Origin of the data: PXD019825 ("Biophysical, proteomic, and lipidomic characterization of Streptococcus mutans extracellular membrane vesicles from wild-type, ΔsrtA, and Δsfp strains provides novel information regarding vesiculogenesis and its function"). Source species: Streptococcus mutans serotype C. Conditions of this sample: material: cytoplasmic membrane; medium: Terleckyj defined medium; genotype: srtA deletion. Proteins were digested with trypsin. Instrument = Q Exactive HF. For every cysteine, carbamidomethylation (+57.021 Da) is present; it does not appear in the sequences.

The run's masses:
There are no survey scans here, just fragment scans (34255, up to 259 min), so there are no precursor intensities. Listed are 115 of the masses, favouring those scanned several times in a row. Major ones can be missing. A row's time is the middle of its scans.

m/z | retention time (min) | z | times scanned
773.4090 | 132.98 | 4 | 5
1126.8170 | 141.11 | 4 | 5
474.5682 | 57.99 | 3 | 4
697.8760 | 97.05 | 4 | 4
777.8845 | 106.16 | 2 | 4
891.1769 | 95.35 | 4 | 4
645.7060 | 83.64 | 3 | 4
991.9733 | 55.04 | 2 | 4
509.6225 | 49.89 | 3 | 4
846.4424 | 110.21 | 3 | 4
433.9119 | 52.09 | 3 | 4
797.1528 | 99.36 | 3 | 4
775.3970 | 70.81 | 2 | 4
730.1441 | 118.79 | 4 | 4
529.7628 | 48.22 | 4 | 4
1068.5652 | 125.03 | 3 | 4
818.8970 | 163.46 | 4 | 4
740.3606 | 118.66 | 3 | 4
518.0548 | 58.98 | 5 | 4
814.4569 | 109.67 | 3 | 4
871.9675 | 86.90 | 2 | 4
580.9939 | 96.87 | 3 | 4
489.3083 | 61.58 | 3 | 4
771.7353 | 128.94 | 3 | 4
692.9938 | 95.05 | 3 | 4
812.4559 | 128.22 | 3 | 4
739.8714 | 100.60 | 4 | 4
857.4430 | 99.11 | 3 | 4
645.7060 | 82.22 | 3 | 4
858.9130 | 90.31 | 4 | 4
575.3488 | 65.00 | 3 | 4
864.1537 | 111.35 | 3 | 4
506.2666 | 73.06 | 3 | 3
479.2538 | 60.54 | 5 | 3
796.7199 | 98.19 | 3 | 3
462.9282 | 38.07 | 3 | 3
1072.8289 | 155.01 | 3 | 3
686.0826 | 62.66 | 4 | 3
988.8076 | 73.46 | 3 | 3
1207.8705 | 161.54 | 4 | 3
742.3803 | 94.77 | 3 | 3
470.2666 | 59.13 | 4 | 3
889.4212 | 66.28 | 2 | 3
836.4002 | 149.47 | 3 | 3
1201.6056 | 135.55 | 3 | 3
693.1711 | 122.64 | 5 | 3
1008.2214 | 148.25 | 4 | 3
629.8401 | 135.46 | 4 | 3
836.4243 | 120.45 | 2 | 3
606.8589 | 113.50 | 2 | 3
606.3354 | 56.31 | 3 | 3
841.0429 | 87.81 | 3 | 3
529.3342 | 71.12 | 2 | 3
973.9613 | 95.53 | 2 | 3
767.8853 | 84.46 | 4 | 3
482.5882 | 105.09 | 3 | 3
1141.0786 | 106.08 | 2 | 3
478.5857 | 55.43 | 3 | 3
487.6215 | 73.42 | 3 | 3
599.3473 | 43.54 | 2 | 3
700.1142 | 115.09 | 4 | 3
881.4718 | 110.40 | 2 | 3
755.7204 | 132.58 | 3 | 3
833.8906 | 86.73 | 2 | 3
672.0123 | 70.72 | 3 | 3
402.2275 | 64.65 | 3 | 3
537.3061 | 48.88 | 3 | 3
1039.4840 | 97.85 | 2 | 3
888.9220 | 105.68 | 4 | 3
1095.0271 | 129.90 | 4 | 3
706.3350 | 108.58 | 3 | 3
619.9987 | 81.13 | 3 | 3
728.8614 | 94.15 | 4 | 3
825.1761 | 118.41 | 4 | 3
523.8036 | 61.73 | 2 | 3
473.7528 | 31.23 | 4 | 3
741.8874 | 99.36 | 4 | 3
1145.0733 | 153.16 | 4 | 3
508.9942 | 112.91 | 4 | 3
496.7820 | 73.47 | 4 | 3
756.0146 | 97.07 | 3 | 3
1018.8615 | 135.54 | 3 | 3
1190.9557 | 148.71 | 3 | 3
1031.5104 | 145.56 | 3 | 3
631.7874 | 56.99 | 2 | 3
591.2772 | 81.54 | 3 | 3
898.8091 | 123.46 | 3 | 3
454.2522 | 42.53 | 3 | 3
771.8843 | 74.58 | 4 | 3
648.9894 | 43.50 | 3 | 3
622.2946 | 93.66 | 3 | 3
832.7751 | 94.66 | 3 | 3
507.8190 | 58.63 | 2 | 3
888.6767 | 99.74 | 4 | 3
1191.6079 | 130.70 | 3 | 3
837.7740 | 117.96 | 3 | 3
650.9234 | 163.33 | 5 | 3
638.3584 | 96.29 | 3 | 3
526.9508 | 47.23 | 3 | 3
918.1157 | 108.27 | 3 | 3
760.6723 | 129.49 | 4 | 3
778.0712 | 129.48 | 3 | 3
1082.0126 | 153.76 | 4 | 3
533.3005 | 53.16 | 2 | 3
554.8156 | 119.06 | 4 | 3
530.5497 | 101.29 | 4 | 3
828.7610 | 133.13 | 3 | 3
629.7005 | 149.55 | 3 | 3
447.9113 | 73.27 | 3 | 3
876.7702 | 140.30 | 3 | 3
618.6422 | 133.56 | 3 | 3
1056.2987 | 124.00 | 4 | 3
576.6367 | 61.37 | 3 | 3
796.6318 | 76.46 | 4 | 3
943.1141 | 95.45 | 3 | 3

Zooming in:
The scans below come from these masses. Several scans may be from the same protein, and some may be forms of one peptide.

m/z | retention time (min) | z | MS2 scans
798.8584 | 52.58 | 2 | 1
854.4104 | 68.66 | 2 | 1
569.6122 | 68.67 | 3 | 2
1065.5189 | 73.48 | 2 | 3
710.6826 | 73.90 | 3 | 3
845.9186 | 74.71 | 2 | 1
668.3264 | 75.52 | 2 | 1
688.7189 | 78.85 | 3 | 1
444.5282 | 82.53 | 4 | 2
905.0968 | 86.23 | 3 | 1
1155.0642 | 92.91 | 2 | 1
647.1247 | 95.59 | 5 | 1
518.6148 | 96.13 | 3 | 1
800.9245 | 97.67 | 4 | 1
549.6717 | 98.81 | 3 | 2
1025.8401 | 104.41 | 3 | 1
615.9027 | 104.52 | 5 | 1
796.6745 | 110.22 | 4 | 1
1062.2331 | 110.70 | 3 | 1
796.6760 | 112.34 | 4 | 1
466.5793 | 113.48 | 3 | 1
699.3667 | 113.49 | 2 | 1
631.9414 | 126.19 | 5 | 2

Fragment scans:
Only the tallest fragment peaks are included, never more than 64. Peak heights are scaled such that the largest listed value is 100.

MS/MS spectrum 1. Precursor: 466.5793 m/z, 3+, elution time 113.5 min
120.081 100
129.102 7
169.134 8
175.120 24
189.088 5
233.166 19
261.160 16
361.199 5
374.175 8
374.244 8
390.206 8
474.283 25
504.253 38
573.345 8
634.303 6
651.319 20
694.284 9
Best hit: LFLMEIFNTNR [secure]
Peak assignments:
y1 175.120
y3 390.206
y4 504.253
y5 651.319
b2 261.160
b3 374.244
y5-NH3 634.303
a2 233.166
internal-LME 374.175
immonium F 120.081

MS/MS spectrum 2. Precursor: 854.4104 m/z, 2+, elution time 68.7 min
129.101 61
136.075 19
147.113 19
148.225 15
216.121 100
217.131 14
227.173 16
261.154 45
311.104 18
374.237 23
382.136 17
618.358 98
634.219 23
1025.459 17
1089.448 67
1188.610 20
Best hit: M[+15.9949]YAHDILNDPFLNK as its M+1 isotope [secure]
Peak assignments:
y1 147.113
y2 261.154
y3 374.237
y5 618.358
y10 1188.610
b2 311.104
b3 382.136
b5 634.219
b9 1089.448
y1-H2O 129.101
b9-CH4SO 1025.459
internal-IL 227.173
immonium Y 136.075

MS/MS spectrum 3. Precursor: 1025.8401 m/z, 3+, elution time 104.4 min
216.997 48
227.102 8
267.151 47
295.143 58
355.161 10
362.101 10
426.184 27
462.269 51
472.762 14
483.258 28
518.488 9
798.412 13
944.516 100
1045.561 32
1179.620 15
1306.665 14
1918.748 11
Best hit: FFMVDKQGLLFDDMDDLTPEQKPFAK [uncertain]
Peak assignments:
y4 462.269
y8 944.516
y8²⁺ 472.762
y9 1045.561
b2 295.143
b3 426.184
b10 1179.620
a2 267.151
internal-PE 227.102
internal-PEQ 355.161
internal-DDM 362.101

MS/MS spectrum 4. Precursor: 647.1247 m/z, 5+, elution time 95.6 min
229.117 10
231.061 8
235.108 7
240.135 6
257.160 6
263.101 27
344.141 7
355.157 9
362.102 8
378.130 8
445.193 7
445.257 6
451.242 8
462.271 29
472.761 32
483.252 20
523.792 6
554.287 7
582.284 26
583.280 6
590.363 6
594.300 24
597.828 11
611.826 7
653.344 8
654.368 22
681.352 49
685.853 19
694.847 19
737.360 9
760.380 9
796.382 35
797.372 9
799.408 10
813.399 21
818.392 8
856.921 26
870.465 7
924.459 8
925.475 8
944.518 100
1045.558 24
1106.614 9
Best hit: RFFMVDKQGLLFDDMDDLTPEQKPFAK [secure]
Peak assignments:
y4 462.271
y5 590.363
y8 944.518
y8²⁺ 472.761
y9 1045.558
y12²⁺ 694.847
y13²⁺ 760.380
b3 451.242
b4 582.284
b5 681.352
b6 796.382
b7 924.459
b10²⁺ 611.826
b13²⁺ 799.408
b14²⁺ 856.921
y12-H2O²⁺ 685.853
a4 554.287
internal-DL 229.117
internal-DD 231.061
internal-FD-CO 235.108
internal-KQ 257.160
internal-FD 263.101
internal-DDL 344.141
internal-PEQ 355.157
internal-DDM 362.102
internal-FDD 378.130
internal-DDLT 445.193
internal-PEQK 483.252

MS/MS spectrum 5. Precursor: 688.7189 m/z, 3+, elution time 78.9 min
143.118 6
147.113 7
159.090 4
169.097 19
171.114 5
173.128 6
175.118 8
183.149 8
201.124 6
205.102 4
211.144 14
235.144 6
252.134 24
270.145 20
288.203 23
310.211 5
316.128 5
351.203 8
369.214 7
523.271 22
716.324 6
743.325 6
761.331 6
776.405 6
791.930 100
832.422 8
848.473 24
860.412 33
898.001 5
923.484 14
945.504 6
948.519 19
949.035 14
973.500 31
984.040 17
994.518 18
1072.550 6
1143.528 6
Best hit: PATVLPLVIDAGTNREELR [probable]
Peak assignments:
y1 175.118
y2 288.203
y9²⁺ 523.271
y14²⁺ 791.930
y15²⁺ 848.473
y16²⁺ 898.001
y17²⁺ 948.519
y18²⁺ 984.040
b2 169.097
b3 270.145
b4 369.214
b18²⁺ 945.504
y10-NH3 1143.528
b3-H2O 252.134
b4-H2O 351.203
internal-TV-CO 173.128
internal-LP-CO 183.149
internal-TV 201.124
internal-LP 211.144
internal-VLP 310.211

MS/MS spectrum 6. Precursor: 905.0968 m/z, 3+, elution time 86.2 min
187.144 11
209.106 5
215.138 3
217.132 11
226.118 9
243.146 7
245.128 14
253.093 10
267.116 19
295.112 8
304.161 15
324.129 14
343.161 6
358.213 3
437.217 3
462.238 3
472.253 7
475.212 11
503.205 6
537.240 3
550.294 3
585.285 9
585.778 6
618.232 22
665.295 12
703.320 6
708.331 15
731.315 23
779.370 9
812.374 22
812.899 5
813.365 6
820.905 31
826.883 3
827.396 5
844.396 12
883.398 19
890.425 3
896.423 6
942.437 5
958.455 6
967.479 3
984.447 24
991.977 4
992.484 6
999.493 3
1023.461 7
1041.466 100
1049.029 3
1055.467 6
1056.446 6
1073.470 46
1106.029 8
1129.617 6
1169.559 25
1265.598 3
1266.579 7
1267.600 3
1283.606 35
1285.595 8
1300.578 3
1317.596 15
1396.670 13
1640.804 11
Best hit: MYAHDILNDPFLNKGTAFTMEER [secure]
Peak assignments:
y2 304.161
y5 665.295
y7 883.398
y8 984.447
y9 1041.466
y10 1169.559
y10²⁺ 585.285
y11 1283.606
y12 1396.670
y14 1640.804
y14²⁺ 820.905
y17²⁺ 991.977
y19²⁺ 1106.029
b2 295.112
b4 503.205
b5 618.232
b6 731.315
b7 844.396
b8 958.455
b9 1073.470
b9²⁺ 537.240
b11 1317.596
y9-H2O 1023.461
y11-H2O 1265.598
y11-NH3 1266.579
b9-H2O 1055.467
b9-NH3 1056.446
b11-NH3 1300.578
a2 267.116
a4 475.212
a6 703.320
internal-PF-CO 217.132
internal-NK 243.146
internal-PF 245.128
internal-HD 253.093
internal-AHD 324.129
internal-LND 343.161
internal-PFL 358.213
internal-AHDI 437.217
internal-PFLN 472.253
y17²⁺+i 992.484

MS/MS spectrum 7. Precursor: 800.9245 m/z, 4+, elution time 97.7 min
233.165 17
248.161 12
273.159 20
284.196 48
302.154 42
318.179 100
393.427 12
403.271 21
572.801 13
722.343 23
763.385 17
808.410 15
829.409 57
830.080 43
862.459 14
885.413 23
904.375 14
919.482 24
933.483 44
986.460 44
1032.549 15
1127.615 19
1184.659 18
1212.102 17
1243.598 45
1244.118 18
Best hit: FGLIGLLPPHIQTLKEQAEQTYAQM[+15.9949]QTK as its M+1 isotope [uncertain]
Peak assignments:
y2 248.161
y6 722.343
y7 885.413
y8 986.460
y21²⁺ 1243.598
y21³⁺ 829.409
b3 318.179
internal-GLI 284.196

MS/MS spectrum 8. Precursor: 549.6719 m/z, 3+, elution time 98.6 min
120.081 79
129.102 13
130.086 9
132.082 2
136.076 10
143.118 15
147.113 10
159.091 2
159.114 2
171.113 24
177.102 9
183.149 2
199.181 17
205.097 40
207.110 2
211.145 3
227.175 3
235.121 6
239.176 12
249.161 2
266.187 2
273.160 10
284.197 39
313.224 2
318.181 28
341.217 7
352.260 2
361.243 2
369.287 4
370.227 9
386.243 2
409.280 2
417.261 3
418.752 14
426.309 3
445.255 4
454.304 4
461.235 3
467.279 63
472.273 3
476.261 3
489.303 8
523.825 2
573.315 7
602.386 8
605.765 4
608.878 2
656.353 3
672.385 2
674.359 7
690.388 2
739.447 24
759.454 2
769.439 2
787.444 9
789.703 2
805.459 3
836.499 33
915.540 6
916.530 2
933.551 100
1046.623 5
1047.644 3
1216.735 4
Best hit: FGLIGLLPPHIQTLK [secure]
Peak assignments:
y1 147.113
y3 361.243
y4 489.303
y5 602.386
y6 739.447
y6²⁺ 370.227
y7 836.499
y7²⁺ 418.752
y8 933.551
y8²⁺ 467.279
y9²⁺ 523.825
y11 1216.735
y11²⁺ 608.878
b2 205.097
b3 318.181
y1-H2O 129.102
y1-NH3 130.086
y4-NH3 472.273
y8-H2O 915.540
y8-NH3 916.530
a2 177.102
internal-GL-CO 143.118
internal-GL 171.113
internal-LP-CO 183.149
internal-LI-CO 199.181
internal-LP 211.145
internal-LI 227.175
internal-PH 235.121
internal-GLI 284.197
internal-GLIG 341.217
internal-LPPH 445.255
internal-PHIQ 476.261
internal-PPHIQ 573.315
internal-PPHIQT 674.359
internal-PHIQTL 690.388
immonium F 120.081

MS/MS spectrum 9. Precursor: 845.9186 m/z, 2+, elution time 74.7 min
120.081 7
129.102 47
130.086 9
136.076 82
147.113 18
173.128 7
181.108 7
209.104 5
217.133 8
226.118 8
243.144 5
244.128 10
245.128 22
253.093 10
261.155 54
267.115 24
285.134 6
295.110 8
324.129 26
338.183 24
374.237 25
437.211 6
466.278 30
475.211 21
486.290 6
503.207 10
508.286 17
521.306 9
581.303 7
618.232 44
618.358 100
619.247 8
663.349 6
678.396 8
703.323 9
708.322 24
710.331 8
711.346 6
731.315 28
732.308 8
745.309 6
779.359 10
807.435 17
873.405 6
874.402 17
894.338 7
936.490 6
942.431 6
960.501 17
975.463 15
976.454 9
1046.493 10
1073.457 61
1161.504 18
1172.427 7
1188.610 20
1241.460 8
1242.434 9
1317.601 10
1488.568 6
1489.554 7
Against scan 6, this peptide measures about 1022.45 Da lighter. Shared peaks include scan 6's b2, b4, b5, b6, b9 and b11. Moved by the same mass: that scan's y10 to 147.113 (y1 here), y11 to 261.155 (y2 here), y14 to 618.358 (y5 here).
Best hit: MYAHDILNDPFLNK [secure]
Peak assignments:
y1 147.113
y2 261.155
y3 374.237
y4 521.306
y5 618.358
y8 960.501
y10 1188.610
y11²⁺ 663.349
b2 295.110
b4 503.207
b5 618.232
b6 731.315
b9 1073.457
b11 1317.601
y1-H2O 129.102
y1-NH3 130.086
y2-H2O 243.144
y2-NH3 244.128
a2 267.115
a4 475.211
a6 703.323
internal-AH-CO 181.108
internal-AH 209.104
internal-PF-CO 217.133
internal-PF 245.128
internal-HD 253.093
internal-AHD 324.129
internal-AHDI 437.211
immonium F 120.081
immonium Y 136.076

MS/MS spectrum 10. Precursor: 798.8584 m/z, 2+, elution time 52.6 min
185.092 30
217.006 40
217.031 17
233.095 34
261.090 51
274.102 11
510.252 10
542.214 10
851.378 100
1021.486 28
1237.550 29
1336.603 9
Best hit: EMVSEGLPEDEAYK [probable]
Peak assignments:
y4 510.252
y7 851.378
y9 1021.486
y11 1237.550
y12 1336.603
b2 261.090
a2 233.095
internal-SEG 274.102

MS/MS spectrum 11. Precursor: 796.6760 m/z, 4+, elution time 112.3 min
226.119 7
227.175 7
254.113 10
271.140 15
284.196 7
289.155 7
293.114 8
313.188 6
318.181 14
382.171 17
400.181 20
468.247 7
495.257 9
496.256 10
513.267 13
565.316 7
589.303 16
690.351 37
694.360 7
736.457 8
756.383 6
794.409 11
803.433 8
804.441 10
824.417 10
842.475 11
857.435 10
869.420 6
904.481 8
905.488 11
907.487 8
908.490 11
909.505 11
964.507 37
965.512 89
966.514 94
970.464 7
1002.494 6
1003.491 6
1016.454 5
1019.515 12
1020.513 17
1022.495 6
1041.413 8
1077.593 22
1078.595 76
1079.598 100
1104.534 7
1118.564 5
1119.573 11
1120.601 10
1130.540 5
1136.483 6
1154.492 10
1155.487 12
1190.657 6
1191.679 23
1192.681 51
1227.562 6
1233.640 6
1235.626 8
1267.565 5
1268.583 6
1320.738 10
Best hit: FGLIGLLPPHIQTLKEQAEQTYAQMQTK [uncertain]
Peak assignments:
y7 869.420
y8 970.464
y10 1227.562
y21²⁺ 1235.626
b3 318.181
Probable second peptide in the scan: YEGFGPNGSMIIVDTLTSNVNR, 3+, precursor 795.39. Ions: b2 293.114, y5 589.303, y6 690.351, y7 803.433, y8 904.481, y9 1019.515

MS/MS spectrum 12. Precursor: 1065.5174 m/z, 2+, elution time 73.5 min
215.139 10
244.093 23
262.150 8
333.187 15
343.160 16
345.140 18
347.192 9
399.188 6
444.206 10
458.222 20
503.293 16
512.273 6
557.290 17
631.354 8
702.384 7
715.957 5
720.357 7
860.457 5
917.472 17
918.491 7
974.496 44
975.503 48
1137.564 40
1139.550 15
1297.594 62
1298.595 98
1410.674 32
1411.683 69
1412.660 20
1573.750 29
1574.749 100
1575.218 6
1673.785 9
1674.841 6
Best hit: LTDQVYLCYGGGTAGAGIASR [secure]
Peak assignments:
y2 262.150
y3 333.187
y5 503.293
y7 631.354
y8 702.384
y10 860.457
y11 917.472
y12 974.496
y13 1137.564
y14 1297.594
y15 1410.674
y16 1573.750
b2 215.139
b4 458.222
b5 557.290
b6 720.357
internal-DQ 244.093
internal-DQV 343.160
internal-TDQ 345.140
internal-TDQV 444.206
y12+i 975.503
y14+i 1298.595

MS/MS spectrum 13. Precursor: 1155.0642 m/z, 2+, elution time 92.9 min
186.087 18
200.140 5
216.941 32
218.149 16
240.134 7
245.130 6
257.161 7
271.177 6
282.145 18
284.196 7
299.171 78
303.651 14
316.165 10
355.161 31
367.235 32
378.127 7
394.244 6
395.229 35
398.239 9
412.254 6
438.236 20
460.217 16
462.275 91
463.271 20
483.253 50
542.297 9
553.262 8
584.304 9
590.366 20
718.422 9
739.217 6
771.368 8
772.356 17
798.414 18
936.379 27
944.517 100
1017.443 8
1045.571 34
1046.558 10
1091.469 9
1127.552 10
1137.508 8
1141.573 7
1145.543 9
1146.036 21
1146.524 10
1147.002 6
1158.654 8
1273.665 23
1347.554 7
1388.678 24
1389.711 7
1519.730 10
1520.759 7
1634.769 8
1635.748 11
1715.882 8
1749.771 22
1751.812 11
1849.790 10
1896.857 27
Best hit: QGLLFDDMDDLTPEQKPFAK as its M+1 isotope [secure]
Peak assignments:
y2 218.149
y4 462.275
y5 590.366
y6 718.422
y8 944.517
y9 1045.571
y10 1158.654
y11 1273.665
y12 1388.678
y13 1519.730
y14 1634.769
y15 1749.771
y16 1896.857
b2 186.087
b3 299.171
b4 412.254
y2-H2O 200.140
b3-NH3 282.145
b4-H2O 394.244
b4-NH3 395.229
b5-NH3 542.297
b7-H2O 771.368
b7-NH3 772.356
b9-H2O 1017.443
b12-NH3 1347.554
a3 271.177
prec-H2O²⁺ 1145.543
prec-NH3²⁺ 1146.036
internal-PF 245.130
internal-QK 257.161
internal-GLL 284.196
internal-PFA 316.165
internal-PEQ 355.161
internal-FDD 378.127
internal-PEQK 483.253

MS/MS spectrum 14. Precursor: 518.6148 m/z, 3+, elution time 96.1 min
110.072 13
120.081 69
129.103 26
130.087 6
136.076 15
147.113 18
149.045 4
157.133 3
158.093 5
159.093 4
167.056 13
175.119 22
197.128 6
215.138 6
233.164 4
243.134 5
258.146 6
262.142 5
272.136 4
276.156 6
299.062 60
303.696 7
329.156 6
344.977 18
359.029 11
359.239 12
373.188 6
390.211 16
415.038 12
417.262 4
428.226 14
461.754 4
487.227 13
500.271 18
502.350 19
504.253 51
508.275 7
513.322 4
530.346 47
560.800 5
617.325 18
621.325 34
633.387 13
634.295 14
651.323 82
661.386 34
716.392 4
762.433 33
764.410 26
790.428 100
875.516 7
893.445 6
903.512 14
Compared with scan 1, this peptide measures about 156.11 Da heavier. The peaks in common include that scan's y1, y3, y4 and y5. Moved by the same mass: that scan's b2 to 417.262 (b3 here), b3 to 530.346 (b4 here).
Best hit: RLFLMEIFNTNR [secure]
Peak assignments:
y1 175.119
y3 390.211
y4 504.253
y5 651.323
y6 764.410
y7 893.445
b3 417.262
b4 530.346
b5 661.386
b6 790.428
b7 903.512
y1-NH3 158.093
y2-NH3 272.136
y3-NH3 373.188
y4-NH3 487.227
y5-NH3 634.295
b4-NH3 513.322
a4 502.350
a5 633.387
a6 762.433
a7 875.516
internal-EI-CO 215.138
internal-EI 243.134
immonium F 120.081

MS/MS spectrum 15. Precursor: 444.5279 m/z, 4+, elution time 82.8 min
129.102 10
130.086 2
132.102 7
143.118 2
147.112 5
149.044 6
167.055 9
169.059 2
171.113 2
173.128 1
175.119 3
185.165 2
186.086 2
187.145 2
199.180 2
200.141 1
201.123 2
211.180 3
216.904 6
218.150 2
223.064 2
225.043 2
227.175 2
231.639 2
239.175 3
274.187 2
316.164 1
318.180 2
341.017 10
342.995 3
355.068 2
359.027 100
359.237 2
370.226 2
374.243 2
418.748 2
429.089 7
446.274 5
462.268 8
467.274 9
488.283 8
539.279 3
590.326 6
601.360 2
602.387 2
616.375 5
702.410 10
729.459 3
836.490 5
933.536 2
Relative to scan 8, the neutral mass is about 128.09 Da heavier. Shared peaks include that scan's y1, y5, y6²⁺, y7, y7²⁺, y8 and y8²⁺. Shifted by that mass: that scan's b3 to 446.274 (b4 here).
Best hit: KFGLIGLLPPHIQTLK [secure]
Peak assignments:
y1 147.112
y5 602.387
y6²⁺ 370.226
y7 836.490
y7²⁺ 418.748
y8 933.536
y8²⁺ 467.274
b4 446.274
b6 616.375
b7 729.459
y1-H2O 129.102
y1-NH3 130.086
b3-NH3 316.164

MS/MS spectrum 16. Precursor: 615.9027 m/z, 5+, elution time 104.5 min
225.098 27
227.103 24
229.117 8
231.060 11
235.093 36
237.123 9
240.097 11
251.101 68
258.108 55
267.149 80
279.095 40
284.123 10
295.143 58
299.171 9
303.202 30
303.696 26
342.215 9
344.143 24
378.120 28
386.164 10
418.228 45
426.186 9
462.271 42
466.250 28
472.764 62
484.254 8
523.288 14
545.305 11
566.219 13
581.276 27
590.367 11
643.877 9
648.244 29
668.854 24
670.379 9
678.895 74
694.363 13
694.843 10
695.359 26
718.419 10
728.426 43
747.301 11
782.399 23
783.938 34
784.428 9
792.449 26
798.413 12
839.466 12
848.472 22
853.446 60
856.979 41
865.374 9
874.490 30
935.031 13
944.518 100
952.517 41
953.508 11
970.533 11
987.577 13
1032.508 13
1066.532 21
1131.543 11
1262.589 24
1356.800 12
Against scan 4, this peptide measures about 156.11 Da lighter. Shared peaks include scan 4's y4, y5, y8, y8²⁺ and y12²⁺.
Best hit: FFMVDKQGLLFDDMDDLTPEQKPFAK [probable]
Peak assignments:
y4 462.271
y5 590.367
y6 718.419
y8 944.518
y8²⁺ 472.764
y9²⁺ 523.288
y12²⁺ 694.843
b2 295.143
b3 426.186
b9 1066.532
a2 267.149
internal-QGL 299.171
internal-DDL 344.143
Probable second peptide in the scan: MMDAAAGVEQVAANIIKEAKDGVK, 4+, precursor 615.57. Ions: y3 303.202, y4 418.228, b7 648.244, y9 987.577

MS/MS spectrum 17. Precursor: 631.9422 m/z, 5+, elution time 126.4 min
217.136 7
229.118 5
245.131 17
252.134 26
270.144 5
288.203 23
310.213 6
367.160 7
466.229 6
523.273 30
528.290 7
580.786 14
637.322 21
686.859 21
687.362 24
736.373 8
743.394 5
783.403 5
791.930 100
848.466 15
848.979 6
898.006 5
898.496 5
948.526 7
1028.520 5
Relative to scan 5, the neutral mass is about 1091.54 Da heavier. Recurring here: scan 5's y2, y9²⁺, y14²⁺, y15²⁺, y16²⁺ and y17²⁺.
Best hit: LMVYTGAAGIDPATVLPLVIDAGTNREELR [probable]
Peak assignments:
y2 288.203
y9²⁺ 523.273
y10²⁺ 580.786
y11²⁺ 637.322
y12²⁺ 686.859
y13²⁺ 743.394
y14²⁺ 791.930
y14³⁺ 528.290
y15²⁺ 848.466
y16²⁺ 898.006
y17²⁺ 948.526
b2 245.131
b7 736.373
y9-NH3 1028.520
y14-NH3²⁺ 783.403
a2 217.136
internal-ID 229.118
internal-PAT-H2O 252.134
internal-PAT 270.144
internal-VLP 310.213
y12²⁺+i 687.362

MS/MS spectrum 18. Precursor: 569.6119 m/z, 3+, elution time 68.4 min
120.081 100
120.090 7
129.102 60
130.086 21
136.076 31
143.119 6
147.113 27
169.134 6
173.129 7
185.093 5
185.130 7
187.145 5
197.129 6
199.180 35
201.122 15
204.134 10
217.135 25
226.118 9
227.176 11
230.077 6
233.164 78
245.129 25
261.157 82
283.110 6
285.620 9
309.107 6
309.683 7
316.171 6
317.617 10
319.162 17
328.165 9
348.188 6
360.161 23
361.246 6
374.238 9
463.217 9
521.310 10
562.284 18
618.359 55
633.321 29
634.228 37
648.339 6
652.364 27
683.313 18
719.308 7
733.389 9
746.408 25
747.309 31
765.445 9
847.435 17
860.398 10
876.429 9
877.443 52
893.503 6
Relative to scan 9, the neutral mass is about 15.99 Da heavier. Shared peaks include that scan's y1, y2, y3, y4 and y5. Shifted by that mass: scan 9's b5 to 634.228, b6 to 747.309.
Best hit: M[+15.9949]YAHDILNDPFLNK [secure]
Peak assignments:
y1 147.113
y2 261.157
y3 374.238
y4 521.310
y5 618.359
y5²⁺ 309.683
y6 733.389
y7 847.435
b5 634.228
b5²⁺ 317.617
b6 747.309
b7 860.398
y1-H2O 129.102
y1-NH3 130.086
b6-CH4SO 683.313
a2 283.110
internal-PF-CO 217.135
internal-ND 230.077
internal-PF 245.129
immonium F 120.081
immonium Y 136.076
Probable second peptide in the scan: ILAAASCQQLYQTLK, 3+, precursor 569.98. Ions: b2 227.176, y3 361.246, y5 652.364, y6 765.445, y7 893.503

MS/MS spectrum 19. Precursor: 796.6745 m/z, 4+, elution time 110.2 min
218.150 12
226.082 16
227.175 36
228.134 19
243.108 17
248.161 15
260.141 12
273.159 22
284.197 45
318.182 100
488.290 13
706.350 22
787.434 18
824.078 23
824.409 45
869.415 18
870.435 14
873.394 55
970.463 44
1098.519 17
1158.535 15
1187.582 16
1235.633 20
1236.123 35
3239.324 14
Best hit: FGLIGLLPPHIQTLKEQAEQTYAQMQTK [probable]
Peak assignments:
y2 248.161
y6 706.350
y7 869.415
y8 970.463
y9 1098.519
y21²⁺ 1235.633
y21³⁺ 824.078
b3 318.182
b5 488.290
internal-LI 227.175
internal-GLI 284.197
y21³⁺+i 824.409

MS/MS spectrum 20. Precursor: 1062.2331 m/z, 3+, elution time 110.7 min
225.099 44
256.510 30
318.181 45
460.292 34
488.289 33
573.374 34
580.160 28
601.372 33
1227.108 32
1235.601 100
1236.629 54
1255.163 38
Best hit: FGLIGLLPPHIQTLKEQAEQTYAQMQTK as its M+1 isotope [uncertain]
Peak assignments:
y21²⁺ 1235.601
b3 318.181
b5 488.289
b6 601.372
y21-NH3²⁺ 1227.108
a5 460.292
a6 573.374

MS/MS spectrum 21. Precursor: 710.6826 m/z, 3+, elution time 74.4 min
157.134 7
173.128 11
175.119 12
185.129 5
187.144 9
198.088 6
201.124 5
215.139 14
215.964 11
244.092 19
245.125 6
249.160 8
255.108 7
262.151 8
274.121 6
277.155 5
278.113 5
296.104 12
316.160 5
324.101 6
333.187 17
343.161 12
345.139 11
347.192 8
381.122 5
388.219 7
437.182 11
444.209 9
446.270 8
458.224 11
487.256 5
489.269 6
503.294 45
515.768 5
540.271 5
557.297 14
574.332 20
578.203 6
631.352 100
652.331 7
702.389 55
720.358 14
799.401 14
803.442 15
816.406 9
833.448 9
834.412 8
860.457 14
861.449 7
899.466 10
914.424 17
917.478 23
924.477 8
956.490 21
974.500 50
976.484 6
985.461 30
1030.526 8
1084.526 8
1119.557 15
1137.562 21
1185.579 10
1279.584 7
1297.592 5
The same neutral mass as scan 12, in a different charge state. The peaks in common include that scan's y5, y7, y8, y10, y11, y12, y13 and y14.
Best hit: LTDQVYLCYGGGTAGAGIASR [secure]
Peak assignments:
y1 175.119
y2 262.151
y3 333.187
y4 446.270
y5 503.294
y6 574.332
y7 631.352
y8 702.389
y9 803.442
y10 860.457
y11 917.478
y12 974.500
y13 1137.562
y14 1297.592
b2 215.139
b4 458.224
b5 557.297
b6 720.358
b7 833.448
y2-NH3 245.125
y3-NH3 316.160
y11-H2O 899.466
y12-H2O 956.490
y13-H2O 1119.557
y14-H2O 1279.584
b5-NH3 540.271
b7-NH3 816.406
a2 187.144
internal-IA-CO 157.134
internal-IA 185.129
internal-DQ 244.092
internal-YL-CO 249.160
internal-LC 274.121
internal-YL 277.155
internal-YGG 278.113
internal-CY-CO 296.104
internal-CY 324.101
internal-DQV 343.161
internal-TDQ 345.139
internal-CYG 381.122
internal-YLC 437.182
internal-TDQV 444.209

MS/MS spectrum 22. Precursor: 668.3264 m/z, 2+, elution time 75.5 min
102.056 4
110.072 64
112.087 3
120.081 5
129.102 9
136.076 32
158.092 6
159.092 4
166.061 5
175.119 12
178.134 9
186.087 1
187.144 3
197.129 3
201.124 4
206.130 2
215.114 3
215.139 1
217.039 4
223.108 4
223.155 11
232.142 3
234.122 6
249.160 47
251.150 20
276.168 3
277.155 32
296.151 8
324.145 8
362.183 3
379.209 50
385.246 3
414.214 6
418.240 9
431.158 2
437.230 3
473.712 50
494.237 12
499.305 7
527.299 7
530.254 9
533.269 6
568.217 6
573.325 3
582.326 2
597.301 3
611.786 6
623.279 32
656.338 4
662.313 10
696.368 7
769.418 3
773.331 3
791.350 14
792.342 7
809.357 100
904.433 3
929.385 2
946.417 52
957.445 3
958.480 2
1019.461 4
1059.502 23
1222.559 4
Best hit: LYLHWEDFGR [secure]
Peak assignments:
y1 175.119
y2 232.142
y3 379.209
y4 494.237
y5 623.279
y6 809.357
y7 946.417
y7²⁺ 473.712
y8 1059.502
y8²⁺ 530.254
y9 1222.559
y9²⁺ 611.786
b2 277.155
b4 527.299
b7 957.445
y1-NH3 158.092
y2-NH3 215.114
y3-NH3 362.183
y6-H2O 791.350
y7-NH3 929.385
a2 249.160
a4 499.305
internal-LH-CO 223.155
internal-LH 251.150
internal-HW-CO 296.151
internal-HW 324.145
internal-YLH 414.214
internal-WED 431.158
internal-LHW 437.230
internal-HWED 568.217
immonium E 102.056
immonium H 110.072
immonium R-NH3 112.087
immonium F 120.081
immonium Y 136.076
immonium W 159.092
Probable second peptide in the scan: NPKGEAVITEVKGQVTDIEEDAATR, 4+, precursor 668.35. Ions: y2 276.168, y4 418.240, y5 533.269, b6 597.301, y6 662.313, b7 696.368, y8 904.433, y9 1019.461

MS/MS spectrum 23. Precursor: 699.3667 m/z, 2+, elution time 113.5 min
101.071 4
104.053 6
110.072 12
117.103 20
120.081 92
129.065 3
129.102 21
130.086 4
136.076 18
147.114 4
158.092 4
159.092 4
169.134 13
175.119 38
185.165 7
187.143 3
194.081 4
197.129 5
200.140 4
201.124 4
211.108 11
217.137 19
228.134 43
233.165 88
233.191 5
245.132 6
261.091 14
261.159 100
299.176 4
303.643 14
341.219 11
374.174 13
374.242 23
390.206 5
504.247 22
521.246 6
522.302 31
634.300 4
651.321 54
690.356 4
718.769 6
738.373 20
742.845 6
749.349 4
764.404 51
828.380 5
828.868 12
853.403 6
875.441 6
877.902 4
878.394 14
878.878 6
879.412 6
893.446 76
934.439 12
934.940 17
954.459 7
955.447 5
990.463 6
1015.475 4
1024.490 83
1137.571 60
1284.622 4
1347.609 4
The same neutral mass as scan 1, at another charge and at about the same time. Recurring here: that scan's b2, b3, y1, y3, y4 and y5.
Best hit: LFLMEIFNTNR [secure]
Peak assignments:
y1 175.119
y3 390.206
y4 504.247
y5 651.321
y6 764.404
y7 893.446
y8 1024.490
y9 1137.571
b2 261.159
b3 374.242
y1-NH3 158.092
y5-NH3 634.300
y7-H2O 875.441
a2 233.165
prec-H2O²⁺ 690.356
internal-LM-CO 217.137
internal-LM 245.132
internal-ME 261.091
internal-LME 374.174
internal-FLME 521.246
immonium M 104.053
immonium F 120.081

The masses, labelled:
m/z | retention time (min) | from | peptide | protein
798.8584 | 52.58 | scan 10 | EMVSEGLPEDEAYK | Malolactic enzyme (A0AAX1K1Q5)
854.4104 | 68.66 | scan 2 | M[+15.9949]YAHDILNDPFLNK as its M+1 isotope | Malolactic enzyme (A0AAX1K1Q5)
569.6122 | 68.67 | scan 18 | M[+15.9949]YAHDILNDPFLNK | Malolactic enzyme (A0AAX1K1Q5)
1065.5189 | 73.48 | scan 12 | LTDQVYLCYGGGTAGAGIASR | Malolactic enzyme (A0AAX1K1Q5)
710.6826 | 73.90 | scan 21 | LTDQVYLCYGGGTAGAGIASR | Malolactic enzyme (A0AAX1K1Q5)
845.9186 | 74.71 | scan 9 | MYAHDILNDPFLNK | Malolactic enzyme (A0AAX1K1Q5)
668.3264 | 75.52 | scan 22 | LYLHWEDFGR | Malolactic enzyme (A0AAX1K1Q5)
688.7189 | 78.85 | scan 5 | PATVLPLVIDAGTNREELR | Malolactic enzyme (A0AAX1K1Q5)
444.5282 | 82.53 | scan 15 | KFGLIGLLPPHIQTLK | Malolactic enzyme (A0AAX1K1Q5)
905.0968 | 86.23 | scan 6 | MYAHDILNDPFLNKGTAFTMEER | Malolactic enzyme (A0AAX1K1Q5)
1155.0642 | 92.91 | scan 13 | QGLLFDDMDDLTPEQKPFAK as its M+1 isotope | Malolactic enzyme (A0AAX1K1Q5)
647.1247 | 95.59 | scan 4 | RFFMVDKQGLLFDDMDDLTPEQKPFAK | Malolactic enzyme (A0AAX1K1Q5)
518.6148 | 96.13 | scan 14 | RLFLMEIFNTNR | Malolactic enzyme (A0AAX1K1Q5)
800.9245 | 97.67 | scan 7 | FGLIGLLPPHIQTLKEQAEQTYAQM[+15.9949]QTK as its M+1 isotope (uncertain) | Malolactic enzyme (A0AAX1K1Q5), if the peptide is right
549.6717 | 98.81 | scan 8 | FGLIGLLPPHIQTLK | Malolactic enzyme (A0AAX1K1Q5)
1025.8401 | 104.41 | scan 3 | FFMVDKQGLLFDDMDDLTPEQKPFAK (uncertain) | Malolactic enzyme (A0AAX1K1Q5), if the peptide is right
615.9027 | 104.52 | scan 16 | FFMVDKQGLLFDDMDDLTPEQKPFAK | Malolactic enzyme (A0AAX1K1Q5)
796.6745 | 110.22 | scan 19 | FGLIGLLPPHIQTLKEQAEQTYAQMQTK | Malolactic enzyme (A0AAX1K1Q5)
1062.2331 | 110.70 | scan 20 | FGLIGLLPPHIQTLKEQAEQTYAQMQTK as its M+1 isotope (uncertain) | Malolactic enzyme (A0AAX1K1Q5), if the peptide is right
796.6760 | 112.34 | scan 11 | FGLIGLLPPHIQTLKEQAEQTYAQMQTK (uncertain) | Malolactic enzyme (A0AAX1K1Q5), if the peptide is right
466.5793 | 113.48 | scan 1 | LFLMEIFNTNR | Malolactic enzyme (A0AAX1K1Q5)
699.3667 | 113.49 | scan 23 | LFLMEIFNTNR | Malolactic enzyme (A0AAX1K1Q5)
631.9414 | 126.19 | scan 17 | LMVYTGAAGIDPATVLPLVIDAGTNREELR | Malolactic enzyme (A0AAX1K1Q5)

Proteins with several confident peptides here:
- Scans 1, 2, 4, 5, 6, 8, 9, 10, 12, 13, 14, 15, 16, 17, 18, 19, 21, 22 and 23: 15 peptides of Malolactic enzyme (IGS65_008360, A0AAX1K1Q5). These scans cover residues 1-23, 25-53, 60-71, 164-193, 229-238, 281-301 and 305-345 of its 540 residues. Scans 3, 7, 11 and 20 may belong here too.